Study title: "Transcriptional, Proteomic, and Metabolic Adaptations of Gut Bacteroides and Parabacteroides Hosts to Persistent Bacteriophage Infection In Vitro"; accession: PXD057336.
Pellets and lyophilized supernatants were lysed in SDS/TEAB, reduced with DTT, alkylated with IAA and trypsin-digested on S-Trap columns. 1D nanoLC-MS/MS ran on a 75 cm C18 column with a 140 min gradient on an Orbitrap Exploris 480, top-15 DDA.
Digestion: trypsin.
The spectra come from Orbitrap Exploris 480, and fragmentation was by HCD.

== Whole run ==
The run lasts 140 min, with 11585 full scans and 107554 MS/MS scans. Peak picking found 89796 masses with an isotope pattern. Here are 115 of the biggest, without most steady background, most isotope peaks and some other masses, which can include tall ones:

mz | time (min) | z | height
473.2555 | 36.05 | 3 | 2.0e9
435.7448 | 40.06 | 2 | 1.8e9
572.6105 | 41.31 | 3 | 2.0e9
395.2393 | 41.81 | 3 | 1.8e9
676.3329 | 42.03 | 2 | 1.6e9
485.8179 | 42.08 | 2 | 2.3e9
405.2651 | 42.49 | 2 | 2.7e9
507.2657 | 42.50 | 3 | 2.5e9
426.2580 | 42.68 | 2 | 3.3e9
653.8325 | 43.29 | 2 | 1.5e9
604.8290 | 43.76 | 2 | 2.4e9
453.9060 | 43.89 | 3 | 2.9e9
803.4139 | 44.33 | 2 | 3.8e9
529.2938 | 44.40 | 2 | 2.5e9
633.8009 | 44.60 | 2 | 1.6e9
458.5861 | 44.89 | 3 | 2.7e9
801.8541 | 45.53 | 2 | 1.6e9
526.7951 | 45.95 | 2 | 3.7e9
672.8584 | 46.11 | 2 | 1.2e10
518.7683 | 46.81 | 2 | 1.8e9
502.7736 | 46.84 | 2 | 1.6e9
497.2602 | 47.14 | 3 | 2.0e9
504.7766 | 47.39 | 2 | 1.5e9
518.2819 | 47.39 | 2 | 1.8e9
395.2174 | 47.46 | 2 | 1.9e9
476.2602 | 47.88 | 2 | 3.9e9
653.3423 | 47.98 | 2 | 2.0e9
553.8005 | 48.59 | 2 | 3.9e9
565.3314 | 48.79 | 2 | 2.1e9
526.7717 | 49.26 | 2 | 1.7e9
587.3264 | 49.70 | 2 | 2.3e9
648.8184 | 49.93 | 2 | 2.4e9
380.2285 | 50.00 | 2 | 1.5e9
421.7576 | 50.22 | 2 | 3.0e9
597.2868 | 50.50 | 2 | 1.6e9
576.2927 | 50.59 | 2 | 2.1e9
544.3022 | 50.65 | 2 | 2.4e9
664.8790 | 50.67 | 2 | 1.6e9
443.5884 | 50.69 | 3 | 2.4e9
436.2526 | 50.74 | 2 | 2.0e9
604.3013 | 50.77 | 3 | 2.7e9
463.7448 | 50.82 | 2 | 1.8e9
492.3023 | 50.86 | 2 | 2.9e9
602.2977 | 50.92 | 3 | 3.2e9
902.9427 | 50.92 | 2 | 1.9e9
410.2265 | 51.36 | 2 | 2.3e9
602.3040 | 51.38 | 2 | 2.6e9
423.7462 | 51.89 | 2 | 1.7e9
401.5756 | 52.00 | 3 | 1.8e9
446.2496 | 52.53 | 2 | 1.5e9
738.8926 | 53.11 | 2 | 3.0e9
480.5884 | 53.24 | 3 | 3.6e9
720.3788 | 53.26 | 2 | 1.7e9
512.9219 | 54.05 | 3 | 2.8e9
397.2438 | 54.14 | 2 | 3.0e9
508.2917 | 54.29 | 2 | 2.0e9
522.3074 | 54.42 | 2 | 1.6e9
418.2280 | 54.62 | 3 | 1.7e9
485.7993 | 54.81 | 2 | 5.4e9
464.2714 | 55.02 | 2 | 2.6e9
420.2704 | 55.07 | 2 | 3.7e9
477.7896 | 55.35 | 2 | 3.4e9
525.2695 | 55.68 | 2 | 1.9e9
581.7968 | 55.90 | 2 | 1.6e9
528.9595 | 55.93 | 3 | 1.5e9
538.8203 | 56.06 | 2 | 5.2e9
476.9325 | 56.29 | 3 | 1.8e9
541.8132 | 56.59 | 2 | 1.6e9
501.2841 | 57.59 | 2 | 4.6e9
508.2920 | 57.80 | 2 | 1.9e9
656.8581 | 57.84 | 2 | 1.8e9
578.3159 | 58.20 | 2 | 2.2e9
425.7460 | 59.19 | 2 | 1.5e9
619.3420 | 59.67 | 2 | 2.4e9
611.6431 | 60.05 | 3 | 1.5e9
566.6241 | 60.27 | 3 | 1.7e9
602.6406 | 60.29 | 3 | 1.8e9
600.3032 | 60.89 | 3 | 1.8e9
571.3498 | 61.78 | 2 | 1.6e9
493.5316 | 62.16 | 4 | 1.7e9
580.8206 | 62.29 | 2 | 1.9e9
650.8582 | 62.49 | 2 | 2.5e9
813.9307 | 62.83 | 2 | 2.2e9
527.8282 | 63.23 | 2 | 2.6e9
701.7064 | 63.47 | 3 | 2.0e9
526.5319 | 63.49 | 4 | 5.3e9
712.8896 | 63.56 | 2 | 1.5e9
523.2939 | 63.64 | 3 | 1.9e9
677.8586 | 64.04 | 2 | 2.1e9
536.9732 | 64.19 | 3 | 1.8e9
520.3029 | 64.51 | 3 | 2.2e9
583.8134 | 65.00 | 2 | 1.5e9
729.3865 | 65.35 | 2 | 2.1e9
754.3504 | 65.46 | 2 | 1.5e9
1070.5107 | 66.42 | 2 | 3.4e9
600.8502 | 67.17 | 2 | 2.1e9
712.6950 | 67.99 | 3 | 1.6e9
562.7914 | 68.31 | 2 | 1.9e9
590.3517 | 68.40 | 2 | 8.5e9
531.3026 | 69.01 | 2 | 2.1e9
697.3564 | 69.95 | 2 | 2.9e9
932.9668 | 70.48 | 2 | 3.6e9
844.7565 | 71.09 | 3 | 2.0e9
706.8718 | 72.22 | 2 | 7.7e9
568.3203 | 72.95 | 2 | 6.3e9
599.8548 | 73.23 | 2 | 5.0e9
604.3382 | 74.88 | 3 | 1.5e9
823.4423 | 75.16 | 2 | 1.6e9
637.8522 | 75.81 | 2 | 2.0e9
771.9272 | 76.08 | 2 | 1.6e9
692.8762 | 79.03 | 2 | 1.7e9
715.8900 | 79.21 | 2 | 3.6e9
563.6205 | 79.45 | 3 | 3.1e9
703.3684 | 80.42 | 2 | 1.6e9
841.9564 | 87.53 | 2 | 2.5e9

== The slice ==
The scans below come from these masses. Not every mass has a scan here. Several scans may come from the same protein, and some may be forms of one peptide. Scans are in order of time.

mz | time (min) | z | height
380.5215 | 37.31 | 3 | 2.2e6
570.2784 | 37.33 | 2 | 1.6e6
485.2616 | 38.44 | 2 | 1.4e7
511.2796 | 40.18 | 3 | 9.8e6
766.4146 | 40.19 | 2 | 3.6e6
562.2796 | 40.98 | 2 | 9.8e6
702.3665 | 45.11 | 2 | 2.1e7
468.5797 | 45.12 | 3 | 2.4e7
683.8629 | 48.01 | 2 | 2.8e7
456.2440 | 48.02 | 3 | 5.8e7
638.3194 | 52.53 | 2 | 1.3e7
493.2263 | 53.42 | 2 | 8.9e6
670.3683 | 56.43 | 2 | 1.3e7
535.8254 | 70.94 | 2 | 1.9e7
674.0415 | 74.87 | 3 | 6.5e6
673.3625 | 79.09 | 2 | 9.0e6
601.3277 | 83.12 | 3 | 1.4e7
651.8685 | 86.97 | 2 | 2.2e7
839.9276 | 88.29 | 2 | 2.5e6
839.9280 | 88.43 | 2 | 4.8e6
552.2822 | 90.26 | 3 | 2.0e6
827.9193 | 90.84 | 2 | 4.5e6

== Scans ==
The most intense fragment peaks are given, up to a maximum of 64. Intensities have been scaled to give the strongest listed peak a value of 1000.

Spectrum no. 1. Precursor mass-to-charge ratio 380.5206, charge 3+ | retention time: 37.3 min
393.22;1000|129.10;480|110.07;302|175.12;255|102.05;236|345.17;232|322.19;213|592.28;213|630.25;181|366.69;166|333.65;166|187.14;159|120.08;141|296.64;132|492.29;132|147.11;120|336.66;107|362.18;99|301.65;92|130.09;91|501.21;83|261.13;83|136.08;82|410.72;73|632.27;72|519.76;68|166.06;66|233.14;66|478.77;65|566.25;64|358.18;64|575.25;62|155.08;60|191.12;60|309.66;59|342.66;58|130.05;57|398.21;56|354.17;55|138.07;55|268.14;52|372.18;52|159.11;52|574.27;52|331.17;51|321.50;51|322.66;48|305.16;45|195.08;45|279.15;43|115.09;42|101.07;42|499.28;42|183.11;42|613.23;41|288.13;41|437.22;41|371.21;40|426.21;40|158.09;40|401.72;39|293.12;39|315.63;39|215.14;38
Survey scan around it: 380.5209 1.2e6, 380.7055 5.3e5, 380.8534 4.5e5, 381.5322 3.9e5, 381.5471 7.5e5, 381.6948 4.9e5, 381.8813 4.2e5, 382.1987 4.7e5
Interpreted peaks:
175.12,y1 +R
322.19,y2 +F
393.22,y3 +A
492.29,y4 +V
158.09,y1-NH3
305.16,y2-NH3
501.21,b4-H2O
630.25,b5-H2O
315.63,b5-H2O^2+
102.05,a1
120.08,immonium F
Peptide matches:
#1 EM[Oxidation]KNEVAFR: confident
From: DUF4831 family protein (BILFYP9_04511, A0A6N2XEZ7, Bacteroides intestinalis)

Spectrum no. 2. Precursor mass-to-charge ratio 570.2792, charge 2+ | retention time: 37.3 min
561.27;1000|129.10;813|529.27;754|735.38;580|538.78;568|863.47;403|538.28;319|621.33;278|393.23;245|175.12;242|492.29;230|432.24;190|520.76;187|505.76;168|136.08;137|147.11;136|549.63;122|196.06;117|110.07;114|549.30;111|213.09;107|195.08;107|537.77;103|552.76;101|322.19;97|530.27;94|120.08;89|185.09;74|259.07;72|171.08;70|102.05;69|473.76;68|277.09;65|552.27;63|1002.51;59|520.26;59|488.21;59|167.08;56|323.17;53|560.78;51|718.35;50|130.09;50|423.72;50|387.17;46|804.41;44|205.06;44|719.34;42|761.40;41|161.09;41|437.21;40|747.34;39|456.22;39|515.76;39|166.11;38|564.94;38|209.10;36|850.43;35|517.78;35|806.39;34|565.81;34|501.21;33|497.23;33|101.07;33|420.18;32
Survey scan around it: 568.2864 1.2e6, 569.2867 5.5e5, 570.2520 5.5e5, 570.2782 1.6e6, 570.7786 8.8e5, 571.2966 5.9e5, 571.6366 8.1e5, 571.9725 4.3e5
The same neutral mass as scan 1, at another charge and at about the same time. Recurring here: that scan's y1, y2, y3 and y4.
Interpreted peaks:
175.12,y1 +R
322.19,y2 +F
393.23,y3 +A
492.29,y4 +V
621.33,y5 +E
735.38,y6 +N
863.47,y7 +K
432.24,y7^2+
505.76,y8^2+ +M[Oxidation]
277.09,b2 +EM[Oxidation]
747.34,b6
718.35,y6-NH3
423.72,y7-NH3^2+
473.76,y8-CH4SO^2+
213.09,b2-CH4SO
259.07,b2-H2O
387.17,b3-H2O
102.05,a1
719.34,a6
538.28,precursor-CH4SO^2+
561.27,precursor-H2O^2+
120.08,immonium F
Peptide matches:
#1 EM[Oxidation]KNEVAFR: confident
From: DUF4831 family protein (BILFYP9_04511, A0A6N2XEZ7, Bacteroides intestinalis)

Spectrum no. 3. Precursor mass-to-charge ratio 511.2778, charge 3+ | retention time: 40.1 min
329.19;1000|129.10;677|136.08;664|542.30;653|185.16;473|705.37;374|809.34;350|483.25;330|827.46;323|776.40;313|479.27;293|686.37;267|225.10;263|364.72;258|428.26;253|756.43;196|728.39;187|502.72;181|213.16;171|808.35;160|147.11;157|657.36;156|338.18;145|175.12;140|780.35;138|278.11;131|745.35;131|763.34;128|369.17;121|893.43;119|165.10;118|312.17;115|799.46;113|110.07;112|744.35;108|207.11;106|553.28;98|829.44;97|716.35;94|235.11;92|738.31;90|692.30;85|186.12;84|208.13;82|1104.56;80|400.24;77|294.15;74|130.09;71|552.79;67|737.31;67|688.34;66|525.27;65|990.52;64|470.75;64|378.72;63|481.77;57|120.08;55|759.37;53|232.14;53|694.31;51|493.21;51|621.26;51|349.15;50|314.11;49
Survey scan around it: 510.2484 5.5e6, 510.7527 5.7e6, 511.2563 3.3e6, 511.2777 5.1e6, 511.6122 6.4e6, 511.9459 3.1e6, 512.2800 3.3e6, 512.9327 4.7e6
Interpreted peaks:
175.12,y1 +R
232.14,y2 +G
329.19,y3 +P
165.10,y3^2+
428.26,y4 +V
542.30,y5 +N
705.37,y6 +Y
776.40,y7 +A
129.10,b2^2+ +KK
657.36,b6
756.43,b7 +V
378.72,b7^2+
827.46,b8 +A
990.52,b9 +Y
1104.56,b10 +N
552.79,b10^2+
312.17,y3-NH3
525.27,y5-NH3
688.34,y6-NH3
759.37,y7-NH3
278.11,int(YN)
349.15,int(AYN)
136.08,immonium Y
Peptide matches:
#1 KKVDEGVAYNVPGR: confident
From: DUF4831 family protein (BILFYP9_04511, A0A6N2XEZ7, Bacteroides intestinalis)

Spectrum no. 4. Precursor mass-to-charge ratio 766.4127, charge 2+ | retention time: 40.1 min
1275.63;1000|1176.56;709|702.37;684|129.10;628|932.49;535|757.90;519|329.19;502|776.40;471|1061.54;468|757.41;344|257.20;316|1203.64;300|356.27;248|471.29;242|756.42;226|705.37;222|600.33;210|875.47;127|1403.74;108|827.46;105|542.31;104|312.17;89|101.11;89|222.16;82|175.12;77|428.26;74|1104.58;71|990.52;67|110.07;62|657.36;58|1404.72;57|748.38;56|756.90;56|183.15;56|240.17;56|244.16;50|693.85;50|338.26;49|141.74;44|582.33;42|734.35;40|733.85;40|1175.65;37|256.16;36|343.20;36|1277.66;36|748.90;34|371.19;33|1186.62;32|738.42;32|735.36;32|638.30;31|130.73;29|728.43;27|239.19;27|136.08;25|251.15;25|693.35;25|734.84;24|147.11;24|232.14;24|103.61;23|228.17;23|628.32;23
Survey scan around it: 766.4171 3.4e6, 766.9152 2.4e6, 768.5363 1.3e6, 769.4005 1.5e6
Same neutral mass as scan 3, at another charge and at about the same time. The peaks in common include that scan's b10, y1, y2, y3, y4, y5, y6 and y7.
Interpreted peaks:
175.12,y1 +R
232.14,y2 +G
329.19,y3 +P
428.26,y4 +V
542.31,y5 +N
705.37,y6 +Y
776.40,y7 +A
875.47,y8 +V
932.49,y9 +G
1061.54,y10 +E
1176.56,y11 +D
1275.63,y12 +V
1403.74,y13 +K
702.37,y13^2+
257.20,b2 +KK
356.27,b3 +V
471.29,b4 +D
600.33,b5 +E
657.36,b6 +G
756.42,b7 +V
827.46,b8 +A
990.52,b9 +Y
1104.58,b10 +N
1203.64,b11 +V
312.17,y3-NH3
693.85,y13-NH3^2+
239.19,b2-H2O
240.17,b2-NH3
338.26,b3-H2O
582.33,b5-H2O
738.42,b7-H2O
101.11,a1
728.43,a7
1175.65,a11
757.41,precursor-H2O^2+
757.90,precursor-NH3^2+
228.17,int(KV)
343.20,int(KVD)
136.08,immonium Y
Peptide matches:
#1 KKVDEGVAYNVPGR: confident
From: DUF4831 family protein (BILFYP9_04511, A0A6N2XEZ7, Bacteroides intestinalis)

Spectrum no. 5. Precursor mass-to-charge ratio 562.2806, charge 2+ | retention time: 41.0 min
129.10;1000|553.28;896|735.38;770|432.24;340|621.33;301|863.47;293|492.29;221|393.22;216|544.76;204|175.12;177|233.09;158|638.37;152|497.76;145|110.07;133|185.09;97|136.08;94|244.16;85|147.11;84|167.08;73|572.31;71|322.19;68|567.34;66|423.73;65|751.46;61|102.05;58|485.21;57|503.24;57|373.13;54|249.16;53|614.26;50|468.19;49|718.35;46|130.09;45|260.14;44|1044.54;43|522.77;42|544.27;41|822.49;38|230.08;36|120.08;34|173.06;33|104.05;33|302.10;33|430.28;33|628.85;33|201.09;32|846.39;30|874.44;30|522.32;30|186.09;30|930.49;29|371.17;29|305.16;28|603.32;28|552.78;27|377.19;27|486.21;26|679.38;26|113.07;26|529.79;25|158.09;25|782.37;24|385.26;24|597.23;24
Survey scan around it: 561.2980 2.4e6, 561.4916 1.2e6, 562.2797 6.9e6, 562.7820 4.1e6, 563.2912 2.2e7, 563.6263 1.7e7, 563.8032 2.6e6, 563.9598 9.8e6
Relative to scan 1, the neutral mass is about 15.99 Da lighter. Recurring here: scan 1's y1, y2, y3 and y4.
Interpreted peaks:
175.12,y1 +R
322.19,y2 +F
393.22,y3 +A
492.29,y4 +V
621.33,y5 +E
735.38,y6 +N
863.47,y7 +K
432.24,y7^2+
497.76,y8^2+ +M
158.09,y1-NH3
305.16,y2-NH3
603.32,y5-H2O
718.35,y6-NH3
423.73,y7-NH3^2+
371.17,b3-H2O
485.21,b4-H2O
614.26,b5-H2O
102.05,a1
233.09,a2
553.28,precursor-H2O^2+
260.14,int(MK)
104.05,immonium M
120.08,immonium F
Peptide matches:
#1 EMKNEVAFR: confident
From: DUF4831 family protein (BILFYP9_04511, A0A6N2XEZ7, Bacteroides intestinalis)

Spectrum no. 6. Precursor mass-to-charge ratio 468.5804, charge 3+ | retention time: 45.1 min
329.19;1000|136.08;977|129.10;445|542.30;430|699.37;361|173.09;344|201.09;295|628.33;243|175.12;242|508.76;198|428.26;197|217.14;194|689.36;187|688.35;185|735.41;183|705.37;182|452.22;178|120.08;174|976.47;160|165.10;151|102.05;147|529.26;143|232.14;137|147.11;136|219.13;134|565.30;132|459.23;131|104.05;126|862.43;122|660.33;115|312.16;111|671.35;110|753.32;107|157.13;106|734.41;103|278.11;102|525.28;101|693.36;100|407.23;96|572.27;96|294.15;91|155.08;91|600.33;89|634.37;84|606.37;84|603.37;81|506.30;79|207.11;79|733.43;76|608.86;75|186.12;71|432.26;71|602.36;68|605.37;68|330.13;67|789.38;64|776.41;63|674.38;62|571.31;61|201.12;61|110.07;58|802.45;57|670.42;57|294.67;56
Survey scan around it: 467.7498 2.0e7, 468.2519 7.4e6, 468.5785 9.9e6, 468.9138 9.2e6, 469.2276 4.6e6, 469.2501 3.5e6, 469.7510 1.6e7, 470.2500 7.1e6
Against scan 4, the neutral mass is about 128.09 Da lighter. The peaks in common include scan 4's y1, y2, y3, y4, y5, y6 and y7. Shifted by that mass: that scan's b6 to 529.26 (b5 here), b7 to 628.33 (b6 here), b8 to 699.37 (b7 here), b9 to 862.43 (b8 here), b10 to 976.47 (b9 here).
Interpreted peaks:
175.12,y1 +R
232.14,y2 +G
329.19,y3 +P
165.10,y3^2+
428.26,y4 +V
542.30,y5 +N
705.37,y6 +Y
776.41,y7 +A
529.26,b5
628.33,b6 +V
699.37,b7 +A
862.43,b8 +Y
976.47,b9 +N
312.16,y3-NH3
525.28,y5-NH3
155.08,int(PG)
278.11,int(YN)
102.05,immonium E
136.08,immonium Y
Peptide matches:
#1 KVDEGVAYNVPGR: confident
From: DUF4831 family protein (BILFYP9_04511, A0A6N2XEZ7, Bacteroides intestinalis)
Probable co-eluting peptide: AEEVVLM[Oxidation]K, charge 2, m/z 467.75; its peaks: y1 147.11, b2 201.09, y2 294.15, b3 330.13, y3 407.23, y4 506.30, y5 605.37, y6 734.41

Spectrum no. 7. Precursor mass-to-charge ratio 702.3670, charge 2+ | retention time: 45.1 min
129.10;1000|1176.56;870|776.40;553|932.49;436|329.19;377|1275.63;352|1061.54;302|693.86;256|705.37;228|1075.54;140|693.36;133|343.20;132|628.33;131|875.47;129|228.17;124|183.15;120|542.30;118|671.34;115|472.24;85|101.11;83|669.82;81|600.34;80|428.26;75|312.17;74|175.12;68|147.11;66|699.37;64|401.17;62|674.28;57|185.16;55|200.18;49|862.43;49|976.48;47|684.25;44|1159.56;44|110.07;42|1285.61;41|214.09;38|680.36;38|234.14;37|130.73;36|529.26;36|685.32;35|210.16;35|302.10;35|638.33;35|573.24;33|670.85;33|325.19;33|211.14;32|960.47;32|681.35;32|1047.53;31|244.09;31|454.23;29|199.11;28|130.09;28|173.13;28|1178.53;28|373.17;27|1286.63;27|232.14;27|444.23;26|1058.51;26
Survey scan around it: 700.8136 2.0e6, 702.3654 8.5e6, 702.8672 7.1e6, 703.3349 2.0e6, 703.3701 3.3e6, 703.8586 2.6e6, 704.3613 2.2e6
Same neutral mass as scan 6, in a different charge state and at about the same time. Recurring here: scan 6's b9, y1, y2, y3, y4, y5, y6 and y7.
Interpreted peaks:
175.12,y1 +R
232.14,y2 +G
329.19,y3 +P
428.26,y4 +V
542.30,y5 +N
705.37,y6 +Y
776.40,y7 +A
875.47,y8 +V
932.49,y9 +G
1061.54,y10 +E
1176.56,y11 +D
1275.63,y12 +V
228.17,b2 +KV
343.20,b3 +D
472.24,b4 +E
529.26,b5 +G
628.33,b6 +V
699.37,b7 +A
862.43,b8 +Y
976.48,b9 +N
1075.54,b10 +V
312.17,y3-NH3
210.16,b2-H2O
211.14,b2-NH3
325.19,b3-H2O
681.35,b7-H2O
1058.51,b10-NH3
101.11,a1
200.18,a2
600.34,a6
693.36,precursor-H2O^2+
693.86,precursor-NH3^2+
302.10,int(DEG)
401.17,int(VDEG)
Peptide matches:
#1 KVDEGVAYNVPGR: confident
From: DUF4831 family protein (BILFYP9_04511, A0A6N2XEZ7, Bacteroides intestinalis)

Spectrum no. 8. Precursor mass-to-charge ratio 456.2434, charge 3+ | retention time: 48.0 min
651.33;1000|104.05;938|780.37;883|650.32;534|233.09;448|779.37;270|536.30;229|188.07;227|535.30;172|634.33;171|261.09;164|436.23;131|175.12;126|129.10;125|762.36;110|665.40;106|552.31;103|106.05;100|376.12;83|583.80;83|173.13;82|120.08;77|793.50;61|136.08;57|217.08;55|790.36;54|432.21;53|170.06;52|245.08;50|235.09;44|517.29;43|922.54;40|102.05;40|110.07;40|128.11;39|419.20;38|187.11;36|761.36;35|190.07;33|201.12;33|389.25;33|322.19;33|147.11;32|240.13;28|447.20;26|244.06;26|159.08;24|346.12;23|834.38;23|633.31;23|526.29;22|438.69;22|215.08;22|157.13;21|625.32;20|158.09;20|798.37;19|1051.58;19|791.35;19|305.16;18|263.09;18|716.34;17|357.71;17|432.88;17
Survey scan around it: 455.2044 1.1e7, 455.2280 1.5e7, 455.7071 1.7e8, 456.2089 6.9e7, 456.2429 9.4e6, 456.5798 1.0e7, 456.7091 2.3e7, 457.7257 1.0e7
Interpreted peaks:
175.12,y1 +R
389.25,y3 +TI
552.31,y4 +Y
665.40,y5 +I
793.50,y6 +K
922.54,y7 +E
1051.58,y8 +E
526.29,y8^2+
583.80,y9^2+ +D
634.33,y10^2+ +T
201.12,b2 +VT
158.09,y1-NH3
517.29,y8-H2O^2+
625.32,y10-H2O^2+
173.13,a2
102.05,immonium E
136.08,immonium Y
Peptide matches:
#1 VTDEEKIYTIR: confident
From: DUF4831 family protein (BILFYP9_04511, A0A6N2XEZ7, Bacteroides intestinalis)
Probable co-eluting peptide: MEDVNFR, charge 2, m/z 455.71; its peaks: b2 261.09, y2 322.19, b3 376.12, y3 436.23, y4 535.30, y5 650.32, y6 779.37

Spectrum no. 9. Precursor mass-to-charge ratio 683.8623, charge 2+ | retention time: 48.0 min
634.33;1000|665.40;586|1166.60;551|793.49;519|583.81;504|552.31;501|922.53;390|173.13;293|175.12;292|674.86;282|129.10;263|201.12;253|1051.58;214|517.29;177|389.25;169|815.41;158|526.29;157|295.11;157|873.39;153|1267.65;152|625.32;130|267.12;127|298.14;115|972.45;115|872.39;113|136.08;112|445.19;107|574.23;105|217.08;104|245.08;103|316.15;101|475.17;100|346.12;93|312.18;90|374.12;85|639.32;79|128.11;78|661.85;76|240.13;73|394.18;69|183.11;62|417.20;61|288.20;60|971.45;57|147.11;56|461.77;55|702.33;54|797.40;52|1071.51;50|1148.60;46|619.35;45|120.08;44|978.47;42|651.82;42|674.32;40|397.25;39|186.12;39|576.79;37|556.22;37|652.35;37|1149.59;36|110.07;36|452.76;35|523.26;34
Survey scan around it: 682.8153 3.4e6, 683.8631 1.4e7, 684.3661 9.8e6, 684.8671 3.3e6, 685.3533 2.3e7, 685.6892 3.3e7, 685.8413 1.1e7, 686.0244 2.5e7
Same neutral mass as scan 8, at another charge and at about the same time. Recurring here: scan 8's y4, y5, y6, y7, y8, y8^2+, y9^2+ and y10^2+.
Interpreted peaks:
175.12,y1 +R
288.20,y2 +I
389.25,y3 +T
552.31,y4 +Y
665.40,y5 +I
793.49,y6 +K
397.25,y6^2+
922.53,y7 +E
461.77,y7^2+
1051.58,y8 +E
526.29,y8^2+
1166.60,y9 +D
583.81,y9^2+
1267.65,y10 +T
634.33,y10^2+
201.12,b2 +VT
316.15,b3 +D
445.19,b4 +E
574.23,b5 +E
702.33,b6 +K
815.41,b7 +I
978.47,b8 +Y
452.76,y7-H2O^2+
517.29,y8-H2O^2+
1148.60,y9-H2O
625.32,y10-H2O^2+
183.11,b2-H2O
298.14,b3-H2O
556.22,b5-H2O
797.40,b7-H2O
173.13,a2
417.20,a4
674.86,precursor-H2O^2+
217.08,int(TD)
245.08,int(DE)
346.12,int(TDE)
374.12,int(DEE)
475.17,int(TDEE)
136.08,immonium Y
Peptide matches:
#1 VTDEEKIYTIR: confident
From: DUF4831 family protein (BILFYP9_04511, A0A6N2XEZ7, Bacteroides intestinalis)

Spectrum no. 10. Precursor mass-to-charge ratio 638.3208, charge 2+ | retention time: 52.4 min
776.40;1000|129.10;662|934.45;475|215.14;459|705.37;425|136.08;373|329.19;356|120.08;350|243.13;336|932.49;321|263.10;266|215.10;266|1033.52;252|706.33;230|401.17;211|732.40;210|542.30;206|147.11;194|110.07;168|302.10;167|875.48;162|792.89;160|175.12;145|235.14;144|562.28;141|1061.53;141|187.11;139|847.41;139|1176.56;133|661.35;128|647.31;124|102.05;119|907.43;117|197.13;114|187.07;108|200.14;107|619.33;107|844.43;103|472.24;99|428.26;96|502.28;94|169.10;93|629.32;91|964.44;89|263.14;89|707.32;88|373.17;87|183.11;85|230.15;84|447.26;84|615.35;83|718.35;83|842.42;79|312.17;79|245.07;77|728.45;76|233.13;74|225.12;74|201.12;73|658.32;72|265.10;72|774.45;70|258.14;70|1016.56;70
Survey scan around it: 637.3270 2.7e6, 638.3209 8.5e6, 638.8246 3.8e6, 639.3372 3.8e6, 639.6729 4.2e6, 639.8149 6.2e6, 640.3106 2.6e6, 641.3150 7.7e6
Against scan 6, the neutral mass is about 128.09 Da lighter. The peaks in common include that scan's y1, y3, y4, y5, y6 and y7. Moved by the same mass: scan 6's b5 to 401.17 (b4 here).
Interpreted peaks:
175.12,y1 +R
329.19,y3 +PG
428.26,y4 +V
542.30,y5 +N
705.37,y6 +Y
776.40,y7 +A
875.48,y8 +V
932.49,y9 +G
1061.53,y10 +E
1176.56,y11 +D
215.10,b2 +VD
401.17,b4 +EG
312.17,y3-NH3
187.11,a2
373.17,a4
629.32,precursor-H2O^2+
302.10,int(DEG)
102.05,immonium E
136.08,immonium Y
Peptide matches:
#1 VDEGVAYNVPGR: confident
From: DUF4831 family protein (BILFYP9_04511, A0A6N2XEZ7, Bacteroides intestinalis)

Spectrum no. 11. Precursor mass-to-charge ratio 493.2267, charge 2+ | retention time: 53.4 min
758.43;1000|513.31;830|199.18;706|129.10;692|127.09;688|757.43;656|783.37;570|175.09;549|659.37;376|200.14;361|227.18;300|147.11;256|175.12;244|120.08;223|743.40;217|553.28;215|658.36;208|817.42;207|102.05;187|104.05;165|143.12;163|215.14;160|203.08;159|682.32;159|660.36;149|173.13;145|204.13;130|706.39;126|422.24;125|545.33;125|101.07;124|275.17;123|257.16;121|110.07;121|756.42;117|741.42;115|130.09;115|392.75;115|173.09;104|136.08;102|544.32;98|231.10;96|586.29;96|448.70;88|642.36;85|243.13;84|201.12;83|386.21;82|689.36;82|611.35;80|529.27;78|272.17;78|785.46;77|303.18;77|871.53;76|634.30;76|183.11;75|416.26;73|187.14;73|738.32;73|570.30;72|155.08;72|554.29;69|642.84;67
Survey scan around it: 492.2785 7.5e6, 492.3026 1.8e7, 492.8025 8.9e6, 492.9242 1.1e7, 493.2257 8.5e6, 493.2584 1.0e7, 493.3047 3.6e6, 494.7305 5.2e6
Interpreted peaks:
147.11,y1 +K
204.13,y2 +G
275.17,y3 +A
422.24,y4 +F
553.28,y5 +M
682.32,y6 +E
783.37,y7 +T
203.08,b2 +AM
129.10,y1-H2O
130.09,y1-NH3
257.16,y3-H2O
448.70,y8-H2O^2+
175.09,a2
102.05,immonium E
104.05,immonium M
120.08,immonium F
Peptide matches:
#1 AMTEMFAGK: confident
From: DUF4831 family protein (BILFYP9_04511, A0A6N2XEZ7, Bacteroides intestinalis)
Probable co-eluting peptide: KIGFEGGQM[Oxidation]PLQR, charge 3, m/z 492.92; its peaks: y1 175.12, y2 303.18, y3 416.26, y4 513.31, b7 689.36, b8 817.42

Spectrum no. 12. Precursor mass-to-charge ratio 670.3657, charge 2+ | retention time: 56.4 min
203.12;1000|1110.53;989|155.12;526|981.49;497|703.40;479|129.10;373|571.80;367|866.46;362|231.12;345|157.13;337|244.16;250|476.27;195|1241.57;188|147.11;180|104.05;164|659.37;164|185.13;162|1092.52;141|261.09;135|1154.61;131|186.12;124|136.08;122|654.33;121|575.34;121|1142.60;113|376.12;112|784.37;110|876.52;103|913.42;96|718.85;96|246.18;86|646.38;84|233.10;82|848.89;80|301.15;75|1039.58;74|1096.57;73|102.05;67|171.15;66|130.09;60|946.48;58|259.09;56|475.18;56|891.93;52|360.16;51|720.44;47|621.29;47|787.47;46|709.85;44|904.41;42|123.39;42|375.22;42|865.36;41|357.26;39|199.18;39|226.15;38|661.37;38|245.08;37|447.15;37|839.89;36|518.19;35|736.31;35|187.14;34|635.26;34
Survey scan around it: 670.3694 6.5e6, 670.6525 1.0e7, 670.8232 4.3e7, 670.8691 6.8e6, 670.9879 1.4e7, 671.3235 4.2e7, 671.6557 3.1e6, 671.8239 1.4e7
Interpreted peaks:
147.11,y1 +K
244.16,y2 +P
876.52,y8
1039.58,y9 +Y
1154.61,y10 +D
186.12,b2 +GK
301.15,b3 +D
1096.57,b10
129.10,y1-H2O
130.09,y1-NH3
226.15,y2-H2O
703.40,y6-NH3
661.37,precursor-H2O^2+
136.08,immonium Y
Peptide matches:
#1 GKDYGVTYVLPK: confident
From: DUF4831 family protein (BILFYP9_04511, A0A6N2XEZ7, Bacteroides intestinalis)
Probable co-eluting peptide: VMEDYGAVTEVK, charge 2, m/z 670.82; its peaks: b2 231.12, y2 246.18, b3 360.16, y3 375.22, b4 475.18, y4 476.27, y5 575.34, y6 646.38, y8 866.46, y9 981.49, y10 1110.53, y11 1241.57

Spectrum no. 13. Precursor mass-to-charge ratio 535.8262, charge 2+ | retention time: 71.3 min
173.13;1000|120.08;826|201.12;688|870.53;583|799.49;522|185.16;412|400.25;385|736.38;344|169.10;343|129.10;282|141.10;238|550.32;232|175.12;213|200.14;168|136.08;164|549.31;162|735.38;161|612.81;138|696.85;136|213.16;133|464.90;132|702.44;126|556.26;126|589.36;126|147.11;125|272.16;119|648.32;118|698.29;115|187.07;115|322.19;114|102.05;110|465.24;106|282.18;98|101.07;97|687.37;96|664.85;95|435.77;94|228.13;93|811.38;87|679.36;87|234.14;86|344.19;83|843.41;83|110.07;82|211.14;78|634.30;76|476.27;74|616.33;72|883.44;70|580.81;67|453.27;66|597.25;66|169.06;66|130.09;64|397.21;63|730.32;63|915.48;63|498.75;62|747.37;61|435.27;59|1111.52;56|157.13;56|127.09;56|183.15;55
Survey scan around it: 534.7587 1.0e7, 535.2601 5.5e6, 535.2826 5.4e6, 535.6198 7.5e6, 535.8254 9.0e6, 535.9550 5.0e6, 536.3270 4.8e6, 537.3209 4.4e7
Interpreted peaks:
147.11,y1 +K
234.14,y2 +S
476.27,y4 +EL
589.36,y5 +I
702.44,y6 +L
799.49,y7 +P
400.25,y7^2+
870.53,y8 +A
435.77,y8^2+
201.12,b2 +TV
272.16,b3 +A
129.10,y1-H2O
130.09,y1-NH3
173.13,a2
282.18,int(APL)
102.05,immonium E
Peptide matches:
#1 TVAPLIELSK: confident
From: DUF4831 family protein (BILFYP9_04511, A0A6N2XEZ7, Bacteroides intestinalis)

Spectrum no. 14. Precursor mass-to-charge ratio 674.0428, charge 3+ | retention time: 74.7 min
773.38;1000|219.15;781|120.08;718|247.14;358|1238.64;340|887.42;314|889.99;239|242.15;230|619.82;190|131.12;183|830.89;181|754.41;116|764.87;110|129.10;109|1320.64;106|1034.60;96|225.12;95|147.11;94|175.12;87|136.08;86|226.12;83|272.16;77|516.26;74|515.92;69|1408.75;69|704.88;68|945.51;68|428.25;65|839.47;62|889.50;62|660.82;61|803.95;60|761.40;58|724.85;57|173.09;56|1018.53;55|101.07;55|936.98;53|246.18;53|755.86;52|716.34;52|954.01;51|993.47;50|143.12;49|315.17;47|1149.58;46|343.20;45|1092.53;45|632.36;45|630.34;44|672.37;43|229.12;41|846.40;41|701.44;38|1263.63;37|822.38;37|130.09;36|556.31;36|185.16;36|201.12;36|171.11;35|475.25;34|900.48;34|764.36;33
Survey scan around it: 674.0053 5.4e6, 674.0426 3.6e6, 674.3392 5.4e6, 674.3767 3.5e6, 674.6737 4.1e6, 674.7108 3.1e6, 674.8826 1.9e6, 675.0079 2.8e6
Interpreted peaks:
147.11,y1 +K
246.18,y2 +V
556.31,y4 +YF
1238.64,y10
619.82,y10^2+
1408.75,y12 +GI
704.88,y12^2+
754.41,y13^2+ +V
803.95,y14^2+ +V
839.47,y15^2+ +A
889.99,y16^2+ +T
954.01,y17^2+ +Q
242.15,b2 +IQ
343.20,b3 +T
129.10,y1-H2O
130.09,y1-NH3
945.51,y17-NH3^2+
225.12,b2-NH3
272.16,int(TAV)
101.07,immonium Q
120.08,immonium F
136.08,immonium Y
Peptide matches:
#1 IQTAVVGIPDKENVYFVK: confident
From: DUF4831 family protein (BILFYP9_04511, A0A6N2XEZ7, Bacteroides intestinalis)
Probable co-eluting peptide: FVLDPQGNMEKENLMVR, charge 3, m/z 674.00; its peaks: y1 175.12, b2 247.14, b4 475.25, y5 632.36, y6 761.40, y7 889.50, y8 1018.53, y9 1149.58, y11 1320.64

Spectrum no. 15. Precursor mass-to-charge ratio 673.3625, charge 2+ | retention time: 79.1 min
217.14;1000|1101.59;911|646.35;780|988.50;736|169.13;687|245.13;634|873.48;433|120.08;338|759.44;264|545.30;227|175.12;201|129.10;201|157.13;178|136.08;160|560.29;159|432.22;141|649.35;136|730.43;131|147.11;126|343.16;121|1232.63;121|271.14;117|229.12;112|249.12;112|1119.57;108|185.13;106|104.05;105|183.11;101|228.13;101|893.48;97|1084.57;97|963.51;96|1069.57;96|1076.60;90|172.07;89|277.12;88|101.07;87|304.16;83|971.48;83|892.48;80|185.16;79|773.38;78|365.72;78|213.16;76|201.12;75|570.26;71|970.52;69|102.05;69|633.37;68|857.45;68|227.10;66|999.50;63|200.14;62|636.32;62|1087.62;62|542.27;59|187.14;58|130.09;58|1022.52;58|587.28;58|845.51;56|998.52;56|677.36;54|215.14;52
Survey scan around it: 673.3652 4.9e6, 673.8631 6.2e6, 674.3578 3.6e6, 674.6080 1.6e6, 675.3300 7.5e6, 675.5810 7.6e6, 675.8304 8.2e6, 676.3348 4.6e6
Interpreted peaks:
175.12,y1 +R
304.16,y2 +E
432.22,y3 +Q
545.30,y4 +L
646.35,y5 +T
759.44,y6 +L
873.48,y7 +N
988.50,y8 +D
1101.59,y9 +L
1232.63,y10 +M
245.13,b2 +LM
587.28,b5 +LDN
971.48,y8-NH3
1084.57,y9-NH3
570.26,b5-NH3
217.14,a2
187.14,int(LT-CO)
201.12,int(LD-CO)
215.14,int(LT)
229.12,int(LD)
343.16,int(LDN)
101.07,immonium Q
102.05,immonium E
104.05,immonium M
Peptide matches:
#1 LMLDNLTLQER: confident
From: DUF4831 family protein (BILFYP9_04511, A0A6N2XEZ7, Bacteroides intestinalis)
Probable co-eluting peptide: INPEMLPYLEK, charge 2, m/z 673.85; its peaks: y1 147.11, b2 228.13, y5 649.35, y7 893.48, y8 1022.52, y9 1119.57

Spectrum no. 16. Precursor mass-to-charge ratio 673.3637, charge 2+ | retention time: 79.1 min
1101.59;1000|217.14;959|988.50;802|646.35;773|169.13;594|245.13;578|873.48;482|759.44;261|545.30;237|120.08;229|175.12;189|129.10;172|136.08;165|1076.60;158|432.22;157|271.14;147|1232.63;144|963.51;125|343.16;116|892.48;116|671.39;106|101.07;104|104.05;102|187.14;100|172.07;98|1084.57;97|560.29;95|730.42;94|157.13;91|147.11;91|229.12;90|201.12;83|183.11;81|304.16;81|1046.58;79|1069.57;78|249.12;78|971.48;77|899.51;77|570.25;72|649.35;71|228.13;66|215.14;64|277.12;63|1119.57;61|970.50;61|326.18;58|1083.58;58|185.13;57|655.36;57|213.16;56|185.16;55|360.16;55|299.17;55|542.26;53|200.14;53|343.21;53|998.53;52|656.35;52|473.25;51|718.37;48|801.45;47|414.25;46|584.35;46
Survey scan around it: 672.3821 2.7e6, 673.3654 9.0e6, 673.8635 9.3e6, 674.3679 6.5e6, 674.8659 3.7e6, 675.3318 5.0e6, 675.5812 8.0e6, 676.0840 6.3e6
Same precursor as scan 15 and at about the same time. The peaks in common include scan 15's y3, y4, y5, y6, y7, y8, y9 and y10.
Interpreted peaks:
175.12,y1 +R
304.16,y2 +E
432.22,y3 +Q
545.30,y4 +L
646.35,y5 +T
759.44,y6 +L
873.48,y7 +N
988.50,y8 +D
1101.59,y9 +L
1232.63,y10 +M
245.13,b2 +LM
473.25,b4 +LD
971.48,y8-NH3
1083.58,y9-H2O
1084.57,y9-NH3
570.25,b5-NH3
217.14,a2
187.14,int(LT-CO)
200.14,int(NL-CO)
201.12,int(LD-CO)
215.14,int(LT)
228.13,int(NL)
229.12,int(LD)
343.16,int(LDN)
360.16,int(MLD)
101.07,immonium Q
104.05,immonium M
Peptide matches:
#1 LMLDNLTLQER: confident
From: DUF4831 family protein (BILFYP9_04511, A0A6N2XEZ7, Bacteroides intestinalis)
Probable co-eluting peptide: NGVLAGYPLDSLK, charge 2, m/z 673.87; its peaks: y1 147.11, b2 172.07, b3 271.14, y8 892.48, y9 963.51, y10 1076.60

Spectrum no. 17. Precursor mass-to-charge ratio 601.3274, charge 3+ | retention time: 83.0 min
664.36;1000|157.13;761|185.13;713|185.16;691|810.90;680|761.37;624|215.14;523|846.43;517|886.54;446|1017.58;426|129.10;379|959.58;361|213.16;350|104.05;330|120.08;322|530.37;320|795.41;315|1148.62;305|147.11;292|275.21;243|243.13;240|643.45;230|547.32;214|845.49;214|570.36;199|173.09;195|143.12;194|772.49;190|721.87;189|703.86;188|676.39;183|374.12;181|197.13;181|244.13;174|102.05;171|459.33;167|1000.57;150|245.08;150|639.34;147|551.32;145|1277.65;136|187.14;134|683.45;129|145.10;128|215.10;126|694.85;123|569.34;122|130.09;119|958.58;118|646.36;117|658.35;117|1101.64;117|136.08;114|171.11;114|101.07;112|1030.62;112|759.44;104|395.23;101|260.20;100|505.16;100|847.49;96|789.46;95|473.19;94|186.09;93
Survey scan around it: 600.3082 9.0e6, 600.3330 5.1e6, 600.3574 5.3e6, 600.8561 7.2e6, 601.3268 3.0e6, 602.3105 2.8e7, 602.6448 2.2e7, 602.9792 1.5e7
Interpreted peaks:
646.36,y5
759.44,y6 +L
1000.57,y9 +GAL
1101.64,y10 +T
551.32,y10^2+
664.36,y12^2+ +PE
721.87,y13^2+ +D
795.41,y14^2+ +F
213.16,b2 +VL
185.16,a2
102.05,immonium E
120.08,immonium F
Peptide matches:
#1 VLFDPETGALLKVDRE: fairly confident
From: DUF4831 family protein (BILFYP9_04511, A0A6N2XEZ7, Bacteroides intestinalis)
Probable co-eluting peptide: LAVDEEMMNEIAAIKK, charge 3, m/z 602.31; its peaks: y1 147.11, b2 185.13, y2 275.21, y4 459.33, y5 530.37, y6 643.45, y7 772.49, y8 886.54, y9 1017.58, y10 1148.62, y11 1277.65

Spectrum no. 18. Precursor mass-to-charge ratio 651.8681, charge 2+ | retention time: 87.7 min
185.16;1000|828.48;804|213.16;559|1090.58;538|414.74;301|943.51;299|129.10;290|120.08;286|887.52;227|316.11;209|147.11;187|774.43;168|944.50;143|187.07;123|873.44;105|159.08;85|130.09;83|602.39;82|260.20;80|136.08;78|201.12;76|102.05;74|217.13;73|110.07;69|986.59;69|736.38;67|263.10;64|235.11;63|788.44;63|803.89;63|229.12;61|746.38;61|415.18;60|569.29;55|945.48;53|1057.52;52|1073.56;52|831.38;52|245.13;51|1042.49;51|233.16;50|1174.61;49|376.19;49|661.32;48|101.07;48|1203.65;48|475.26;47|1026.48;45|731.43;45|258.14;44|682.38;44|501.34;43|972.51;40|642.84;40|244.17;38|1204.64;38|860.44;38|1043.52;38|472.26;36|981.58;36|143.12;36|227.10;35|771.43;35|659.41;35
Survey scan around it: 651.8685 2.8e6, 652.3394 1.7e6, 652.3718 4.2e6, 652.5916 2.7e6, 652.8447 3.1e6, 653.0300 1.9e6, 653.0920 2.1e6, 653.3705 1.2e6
Relative to scan 17, the neutral mass is about 499.24 Da lighter. Shared peaks include scan 17's b2. Moved by the same mass, divided by the ion's charge: scan 17's y6 to 260.20 (y2 here), y9 to 501.34 (y5 here), y10 to 602.39 (y6 here), y12^2+ to 414.74 (y8^2+ here), y13^2+ to 472.26 (y9^2+ here).
Interpreted peaks:
147.11,y1 +K
260.20,y2 +L
501.34,y5 +GAL
602.39,y6 +T
731.43,y7 +E
828.48,y8 +P
414.74,y8^2+
943.51,y9 +D
472.26,y9^2+
1090.58,y10 +F
1203.65,y11 +L
213.16,b2 +VL
475.26,b4 +FD
129.10,y1-H2O
130.09,y1-NH3
185.16,a2
159.08,int(TG)
227.10,int(PE)
235.11,int(FD-CO)
263.10,int(FD)
376.19,int(LFD)
569.29,int(PETGAL)
102.05,immonium E
120.08,immonium F
Peptide matches:
#1 VLFDPETGALLK: confident
From: DUF4831 family protein (BILFYP9_04511, A0A6N2XEZ7, Bacteroides intestinalis)
Probable co-eluting peptide: VLNDKFGILDGLM[Oxidation]TTVHSTTATQK, charge 4, m/z 652.34; its peaks: y7 736.38, y8 873.44, y9 972.51, y11 1174.61

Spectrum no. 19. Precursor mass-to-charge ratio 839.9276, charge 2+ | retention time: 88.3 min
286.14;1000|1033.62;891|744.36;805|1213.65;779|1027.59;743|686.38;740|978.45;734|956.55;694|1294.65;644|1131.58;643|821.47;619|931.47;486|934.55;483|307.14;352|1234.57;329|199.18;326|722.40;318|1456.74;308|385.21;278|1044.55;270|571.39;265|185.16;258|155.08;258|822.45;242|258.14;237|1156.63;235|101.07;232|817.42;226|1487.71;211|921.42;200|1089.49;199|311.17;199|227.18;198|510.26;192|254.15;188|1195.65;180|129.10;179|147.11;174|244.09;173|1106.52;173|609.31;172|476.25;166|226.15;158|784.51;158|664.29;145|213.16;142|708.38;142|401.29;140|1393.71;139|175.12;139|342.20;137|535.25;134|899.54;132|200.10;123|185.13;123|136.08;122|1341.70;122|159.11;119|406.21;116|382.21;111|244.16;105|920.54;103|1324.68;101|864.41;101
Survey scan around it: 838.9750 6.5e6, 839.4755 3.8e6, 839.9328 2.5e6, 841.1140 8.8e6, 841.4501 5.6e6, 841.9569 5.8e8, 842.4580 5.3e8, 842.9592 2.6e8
Interpreted peaks:
147.11,y1 +K
476.25,y5
686.38,y7 +PL
817.42,y8 +M
931.47,y9 +N
1044.55,y10 +I
1131.58,y11 +S
1294.65,y12 +Y
1393.71,y13 +V
286.14,b3 +DGI
385.21,b4 +V
129.10,y1-H2O
258.14,a3
101.07,immonium Q
136.08,immonium Y
Peptide matches:
#1 DGIVYSINMPLGSGQK: confident
From: DUF4831 family protein (BILFYP9_04511, A0A6N2XEZ7, Bacteroides intestinalis)

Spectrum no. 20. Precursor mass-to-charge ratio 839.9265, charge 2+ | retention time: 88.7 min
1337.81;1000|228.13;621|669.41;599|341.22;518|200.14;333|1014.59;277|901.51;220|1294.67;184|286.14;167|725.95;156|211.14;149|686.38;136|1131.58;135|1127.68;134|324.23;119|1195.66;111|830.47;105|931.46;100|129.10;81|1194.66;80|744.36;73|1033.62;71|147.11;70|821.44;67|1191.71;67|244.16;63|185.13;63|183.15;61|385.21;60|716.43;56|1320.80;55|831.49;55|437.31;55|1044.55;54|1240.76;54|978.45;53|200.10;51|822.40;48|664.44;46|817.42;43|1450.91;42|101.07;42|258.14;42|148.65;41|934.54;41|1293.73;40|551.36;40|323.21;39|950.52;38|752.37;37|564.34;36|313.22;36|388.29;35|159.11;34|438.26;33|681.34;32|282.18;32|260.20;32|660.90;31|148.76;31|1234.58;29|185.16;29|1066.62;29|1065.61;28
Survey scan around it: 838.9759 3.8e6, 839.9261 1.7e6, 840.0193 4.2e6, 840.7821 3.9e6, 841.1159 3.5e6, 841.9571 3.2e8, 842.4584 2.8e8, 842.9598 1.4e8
The same precursor as scan 19 and at about the same time. The peaks in common include that scan's b3, b4, y1, y7, y8, y9, y10 and y11.
Interpreted peaks:
147.11,y1 +K
686.38,y7
817.42,y8 +M
931.46,y9 +N
1044.55,y10 +I
1131.58,y11 +S
286.14,b3 +DGI
385.21,b4 +V
129.10,y1-H2O
258.14,a3
101.07,immonium Q
Peptide matches:
#1 DGIVYSINMPLGSGQK: fairly confident
From: DUF4831 family protein (BILFYP9_04511, A0A6N2XEZ7, Bacteroides intestinalis)
Probable co-eluting peptide: NLLPLIIANGGVDKIK, charge 2, m/z 839.52; its peaks: b2 228.13, y2 260.20, b3 341.22, y3 388.29, y7 716.43, y8 830.47, y9 901.51, y10 1014.59, y11 1127.68, y12 1240.76, y13 1337.81

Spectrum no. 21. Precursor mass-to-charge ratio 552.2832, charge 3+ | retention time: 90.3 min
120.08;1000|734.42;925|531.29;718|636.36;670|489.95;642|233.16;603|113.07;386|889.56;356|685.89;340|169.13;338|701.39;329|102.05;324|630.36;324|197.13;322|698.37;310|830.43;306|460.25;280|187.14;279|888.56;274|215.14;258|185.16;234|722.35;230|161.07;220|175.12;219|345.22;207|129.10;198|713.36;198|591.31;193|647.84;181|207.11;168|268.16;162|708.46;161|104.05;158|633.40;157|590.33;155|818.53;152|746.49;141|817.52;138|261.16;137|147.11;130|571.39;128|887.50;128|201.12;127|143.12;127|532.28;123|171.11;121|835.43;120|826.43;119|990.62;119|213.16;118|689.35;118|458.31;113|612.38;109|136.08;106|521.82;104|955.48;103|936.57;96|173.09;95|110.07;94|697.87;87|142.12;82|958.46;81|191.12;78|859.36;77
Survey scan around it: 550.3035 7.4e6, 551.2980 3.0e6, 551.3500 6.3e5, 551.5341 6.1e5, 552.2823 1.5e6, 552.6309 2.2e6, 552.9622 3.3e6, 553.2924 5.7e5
Interpreted peaks:
147.11,y1 +K
591.31,y6
722.35,y7 +M
835.43,y8 +L
129.10,y1-H2O
201.12,y2-NH3
207.11,a2
102.05,immonium E
104.05,immonium M
120.08,immonium F
Peptide matches:
#1 SFLTEEILMANSTAK: fairly confident
From: DUF4831 family protein (BILFYP9_04511, A0A6N2XEZ7, Bacteroides intestinalis)
Probable co-eluting peptide: VIGQDEAIEAVADAVR, charge 3, m/z 552.62; its peaks: y1 175.12, b2 213.16, y3 345.22, y4 460.25, y5 531.29, y6 630.36, y7 701.39, b8 826.43, y8 830.43, b9 955.48

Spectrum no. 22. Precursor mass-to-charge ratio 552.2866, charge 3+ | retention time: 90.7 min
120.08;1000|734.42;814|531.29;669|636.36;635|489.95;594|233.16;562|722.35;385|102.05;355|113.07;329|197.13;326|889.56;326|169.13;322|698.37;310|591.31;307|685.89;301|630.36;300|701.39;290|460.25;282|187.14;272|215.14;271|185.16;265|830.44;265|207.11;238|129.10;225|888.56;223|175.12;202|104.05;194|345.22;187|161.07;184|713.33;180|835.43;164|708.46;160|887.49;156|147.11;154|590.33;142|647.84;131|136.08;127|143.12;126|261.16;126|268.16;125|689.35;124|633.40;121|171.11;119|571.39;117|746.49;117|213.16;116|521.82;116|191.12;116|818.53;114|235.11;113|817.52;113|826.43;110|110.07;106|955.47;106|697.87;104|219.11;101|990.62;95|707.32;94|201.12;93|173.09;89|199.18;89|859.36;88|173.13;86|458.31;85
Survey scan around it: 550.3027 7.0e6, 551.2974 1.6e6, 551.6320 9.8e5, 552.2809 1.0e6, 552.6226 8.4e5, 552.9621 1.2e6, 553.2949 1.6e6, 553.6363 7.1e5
Same precursor as scan 21 and at about the same time. The peaks in common include scan 21's y1, y6, y7 and y8.
Interpreted peaks:
147.11,y1 +K
591.31,y6
722.35,y7 +M
835.43,y8 +L
235.11,b2 +SF
707.32,b6
129.10,y1-H2O
201.12,y2-NH3
207.11,a2
102.05,immonium E
104.05,immonium M
120.08,immonium F
Peptide matches:
#1 SFLTEEILMANSTAK: fairly confident
From: DUF4831 family protein (BILFYP9_04511, A0A6N2XEZ7, Bacteroides intestinalis)
Probable co-eluting peptide: VIGQDEAIEAVADAVR, charge 3, m/z 552.62; its peaks: y1 175.12, b2 213.16, y3 345.22, y4 460.25, y5 531.29, y6 630.36, y7 701.39, b8 826.43, y8 830.44, b9 955.47

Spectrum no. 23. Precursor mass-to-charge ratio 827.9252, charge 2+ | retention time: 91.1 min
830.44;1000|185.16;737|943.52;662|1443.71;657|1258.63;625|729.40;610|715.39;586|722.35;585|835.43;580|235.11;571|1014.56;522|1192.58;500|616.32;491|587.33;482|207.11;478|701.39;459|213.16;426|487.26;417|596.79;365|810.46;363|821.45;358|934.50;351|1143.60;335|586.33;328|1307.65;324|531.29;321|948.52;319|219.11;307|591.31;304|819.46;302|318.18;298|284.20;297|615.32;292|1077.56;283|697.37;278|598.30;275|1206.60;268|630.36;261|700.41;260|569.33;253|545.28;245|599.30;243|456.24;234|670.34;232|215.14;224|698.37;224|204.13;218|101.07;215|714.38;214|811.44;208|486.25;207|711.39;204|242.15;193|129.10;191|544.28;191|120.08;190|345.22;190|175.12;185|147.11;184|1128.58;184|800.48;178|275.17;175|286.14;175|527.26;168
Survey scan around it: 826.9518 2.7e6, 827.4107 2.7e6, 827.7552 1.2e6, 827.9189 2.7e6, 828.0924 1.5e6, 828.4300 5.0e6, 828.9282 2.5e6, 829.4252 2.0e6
The same neutral mass as scan 22, in a different charge state and at about the same time. Recurring here: that scan's b2, y1, y6, y7 and y8.
Interpreted peaks:
147.11,y1 +K
591.31,y6
722.35,y7 +M
835.43,y8 +L
948.52,y9 +I
1077.56,y10 +E
1206.60,y11 +E
1307.65,y12 +T
235.11,b2 +SF
129.10,y1-H2O
207.11,a2
120.08,immonium F
Peptide matches:
#1 SFLTEEILMANSTAK: confident
From: DUF4831 family protein (BILFYP9_04511, A0A6N2XEZ7, Bacteroides intestinalis)
Probable co-eluting peptide: VIGQDEAIEAVADAVR, charge 2, m/z 828.43; its peaks: y1 175.12, b2 213.16, y3 345.22, y5 531.29, y6 630.36, y7 701.39, y8 830.44, y9 943.52, y10 1014.56, y11 1143.60, y12 1258.63, y14 1443.71

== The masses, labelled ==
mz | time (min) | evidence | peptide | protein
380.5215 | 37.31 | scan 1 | EM[Oxidation]KNEVAFR | DUF4831 family protein (A0A6N2XEZ7)
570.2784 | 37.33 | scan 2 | EM[Oxidation]KNEVAFR | DUF4831 family protein (A0A6N2XEZ7)
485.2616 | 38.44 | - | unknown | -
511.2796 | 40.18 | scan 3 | KKVDEGVAYNVPGR | DUF4831 family protein (A0A6N2XEZ7)
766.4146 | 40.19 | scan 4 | KKVDEGVAYNVPGR | DUF4831 family protein (A0A6N2XEZ7)
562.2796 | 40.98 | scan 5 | EMKNEVAFR | DUF4831 family protein (A0A6N2XEZ7)
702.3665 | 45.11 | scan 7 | KVDEGVAYNVPGR | DUF4831 family protein (A0A6N2XEZ7)
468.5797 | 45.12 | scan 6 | KVDEGVAYNVPGR | DUF4831 family protein (A0A6N2XEZ7)
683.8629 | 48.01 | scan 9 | VTDEEKIYTIR | DUF4831 family protein (A0A6N2XEZ7)
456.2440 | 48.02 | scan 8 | VTDEEKIYTIR | DUF4831 family protein (A0A6N2XEZ7)
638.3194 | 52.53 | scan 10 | VDEGVAYNVPGR | DUF4831 family protein (A0A6N2XEZ7)
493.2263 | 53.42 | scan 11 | AMTEMFAGK | DUF4831 family protein (A0A6N2XEZ7)
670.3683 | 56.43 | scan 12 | GKDYGVTYVLPK | DUF4831 family protein (A0A6N2XEZ7)
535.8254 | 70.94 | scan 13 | TVAPLIELSK | DUF4831 family protein (A0A6N2XEZ7)
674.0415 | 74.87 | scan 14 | IQTAVVGIPDKENVYFVK | DUF4831 family protein (A0A6N2XEZ7)
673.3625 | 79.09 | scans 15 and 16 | LMLDNLTLQER | DUF4831 family protein (A0A6N2XEZ7)
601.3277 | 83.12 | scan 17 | VLFDPETGALLKVDRE | DUF4831 family protein (A0A6N2XEZ7)
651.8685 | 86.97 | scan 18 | VLFDPETGALLK | DUF4831 family protein (A0A6N2XEZ7)
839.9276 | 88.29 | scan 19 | DGIVYSINMPLGSGQK | DUF4831 family protein (A0A6N2XEZ7)
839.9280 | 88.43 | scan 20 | DGIVYSINMPLGSGQK | DUF4831 family protein (A0A6N2XEZ7)
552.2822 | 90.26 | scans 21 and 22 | SFLTEEILMANSTAK | DUF4831 family protein (A0A6N2XEZ7)
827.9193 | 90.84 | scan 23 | SFLTEEILMANSTAK | DUF4831 family protein (A0A6N2XEZ7)

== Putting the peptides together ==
- Scans 1, 2, 3, 4, 5, 6, 7, 8, 9, 10, 11, 12, 13, 14, 15, 16, 17, 18, 19, 20, 21, 22 and 23: 14 peptides of DUF4831 family protein (BILFYP9_04511, A0A6N2XEZ7, Bacteroides intestinalis). These scans cover residues 31-42, 87-104, 109-134, 154-168, 204-234, 239-247, 284-297 and 338-353 of its 353 residues.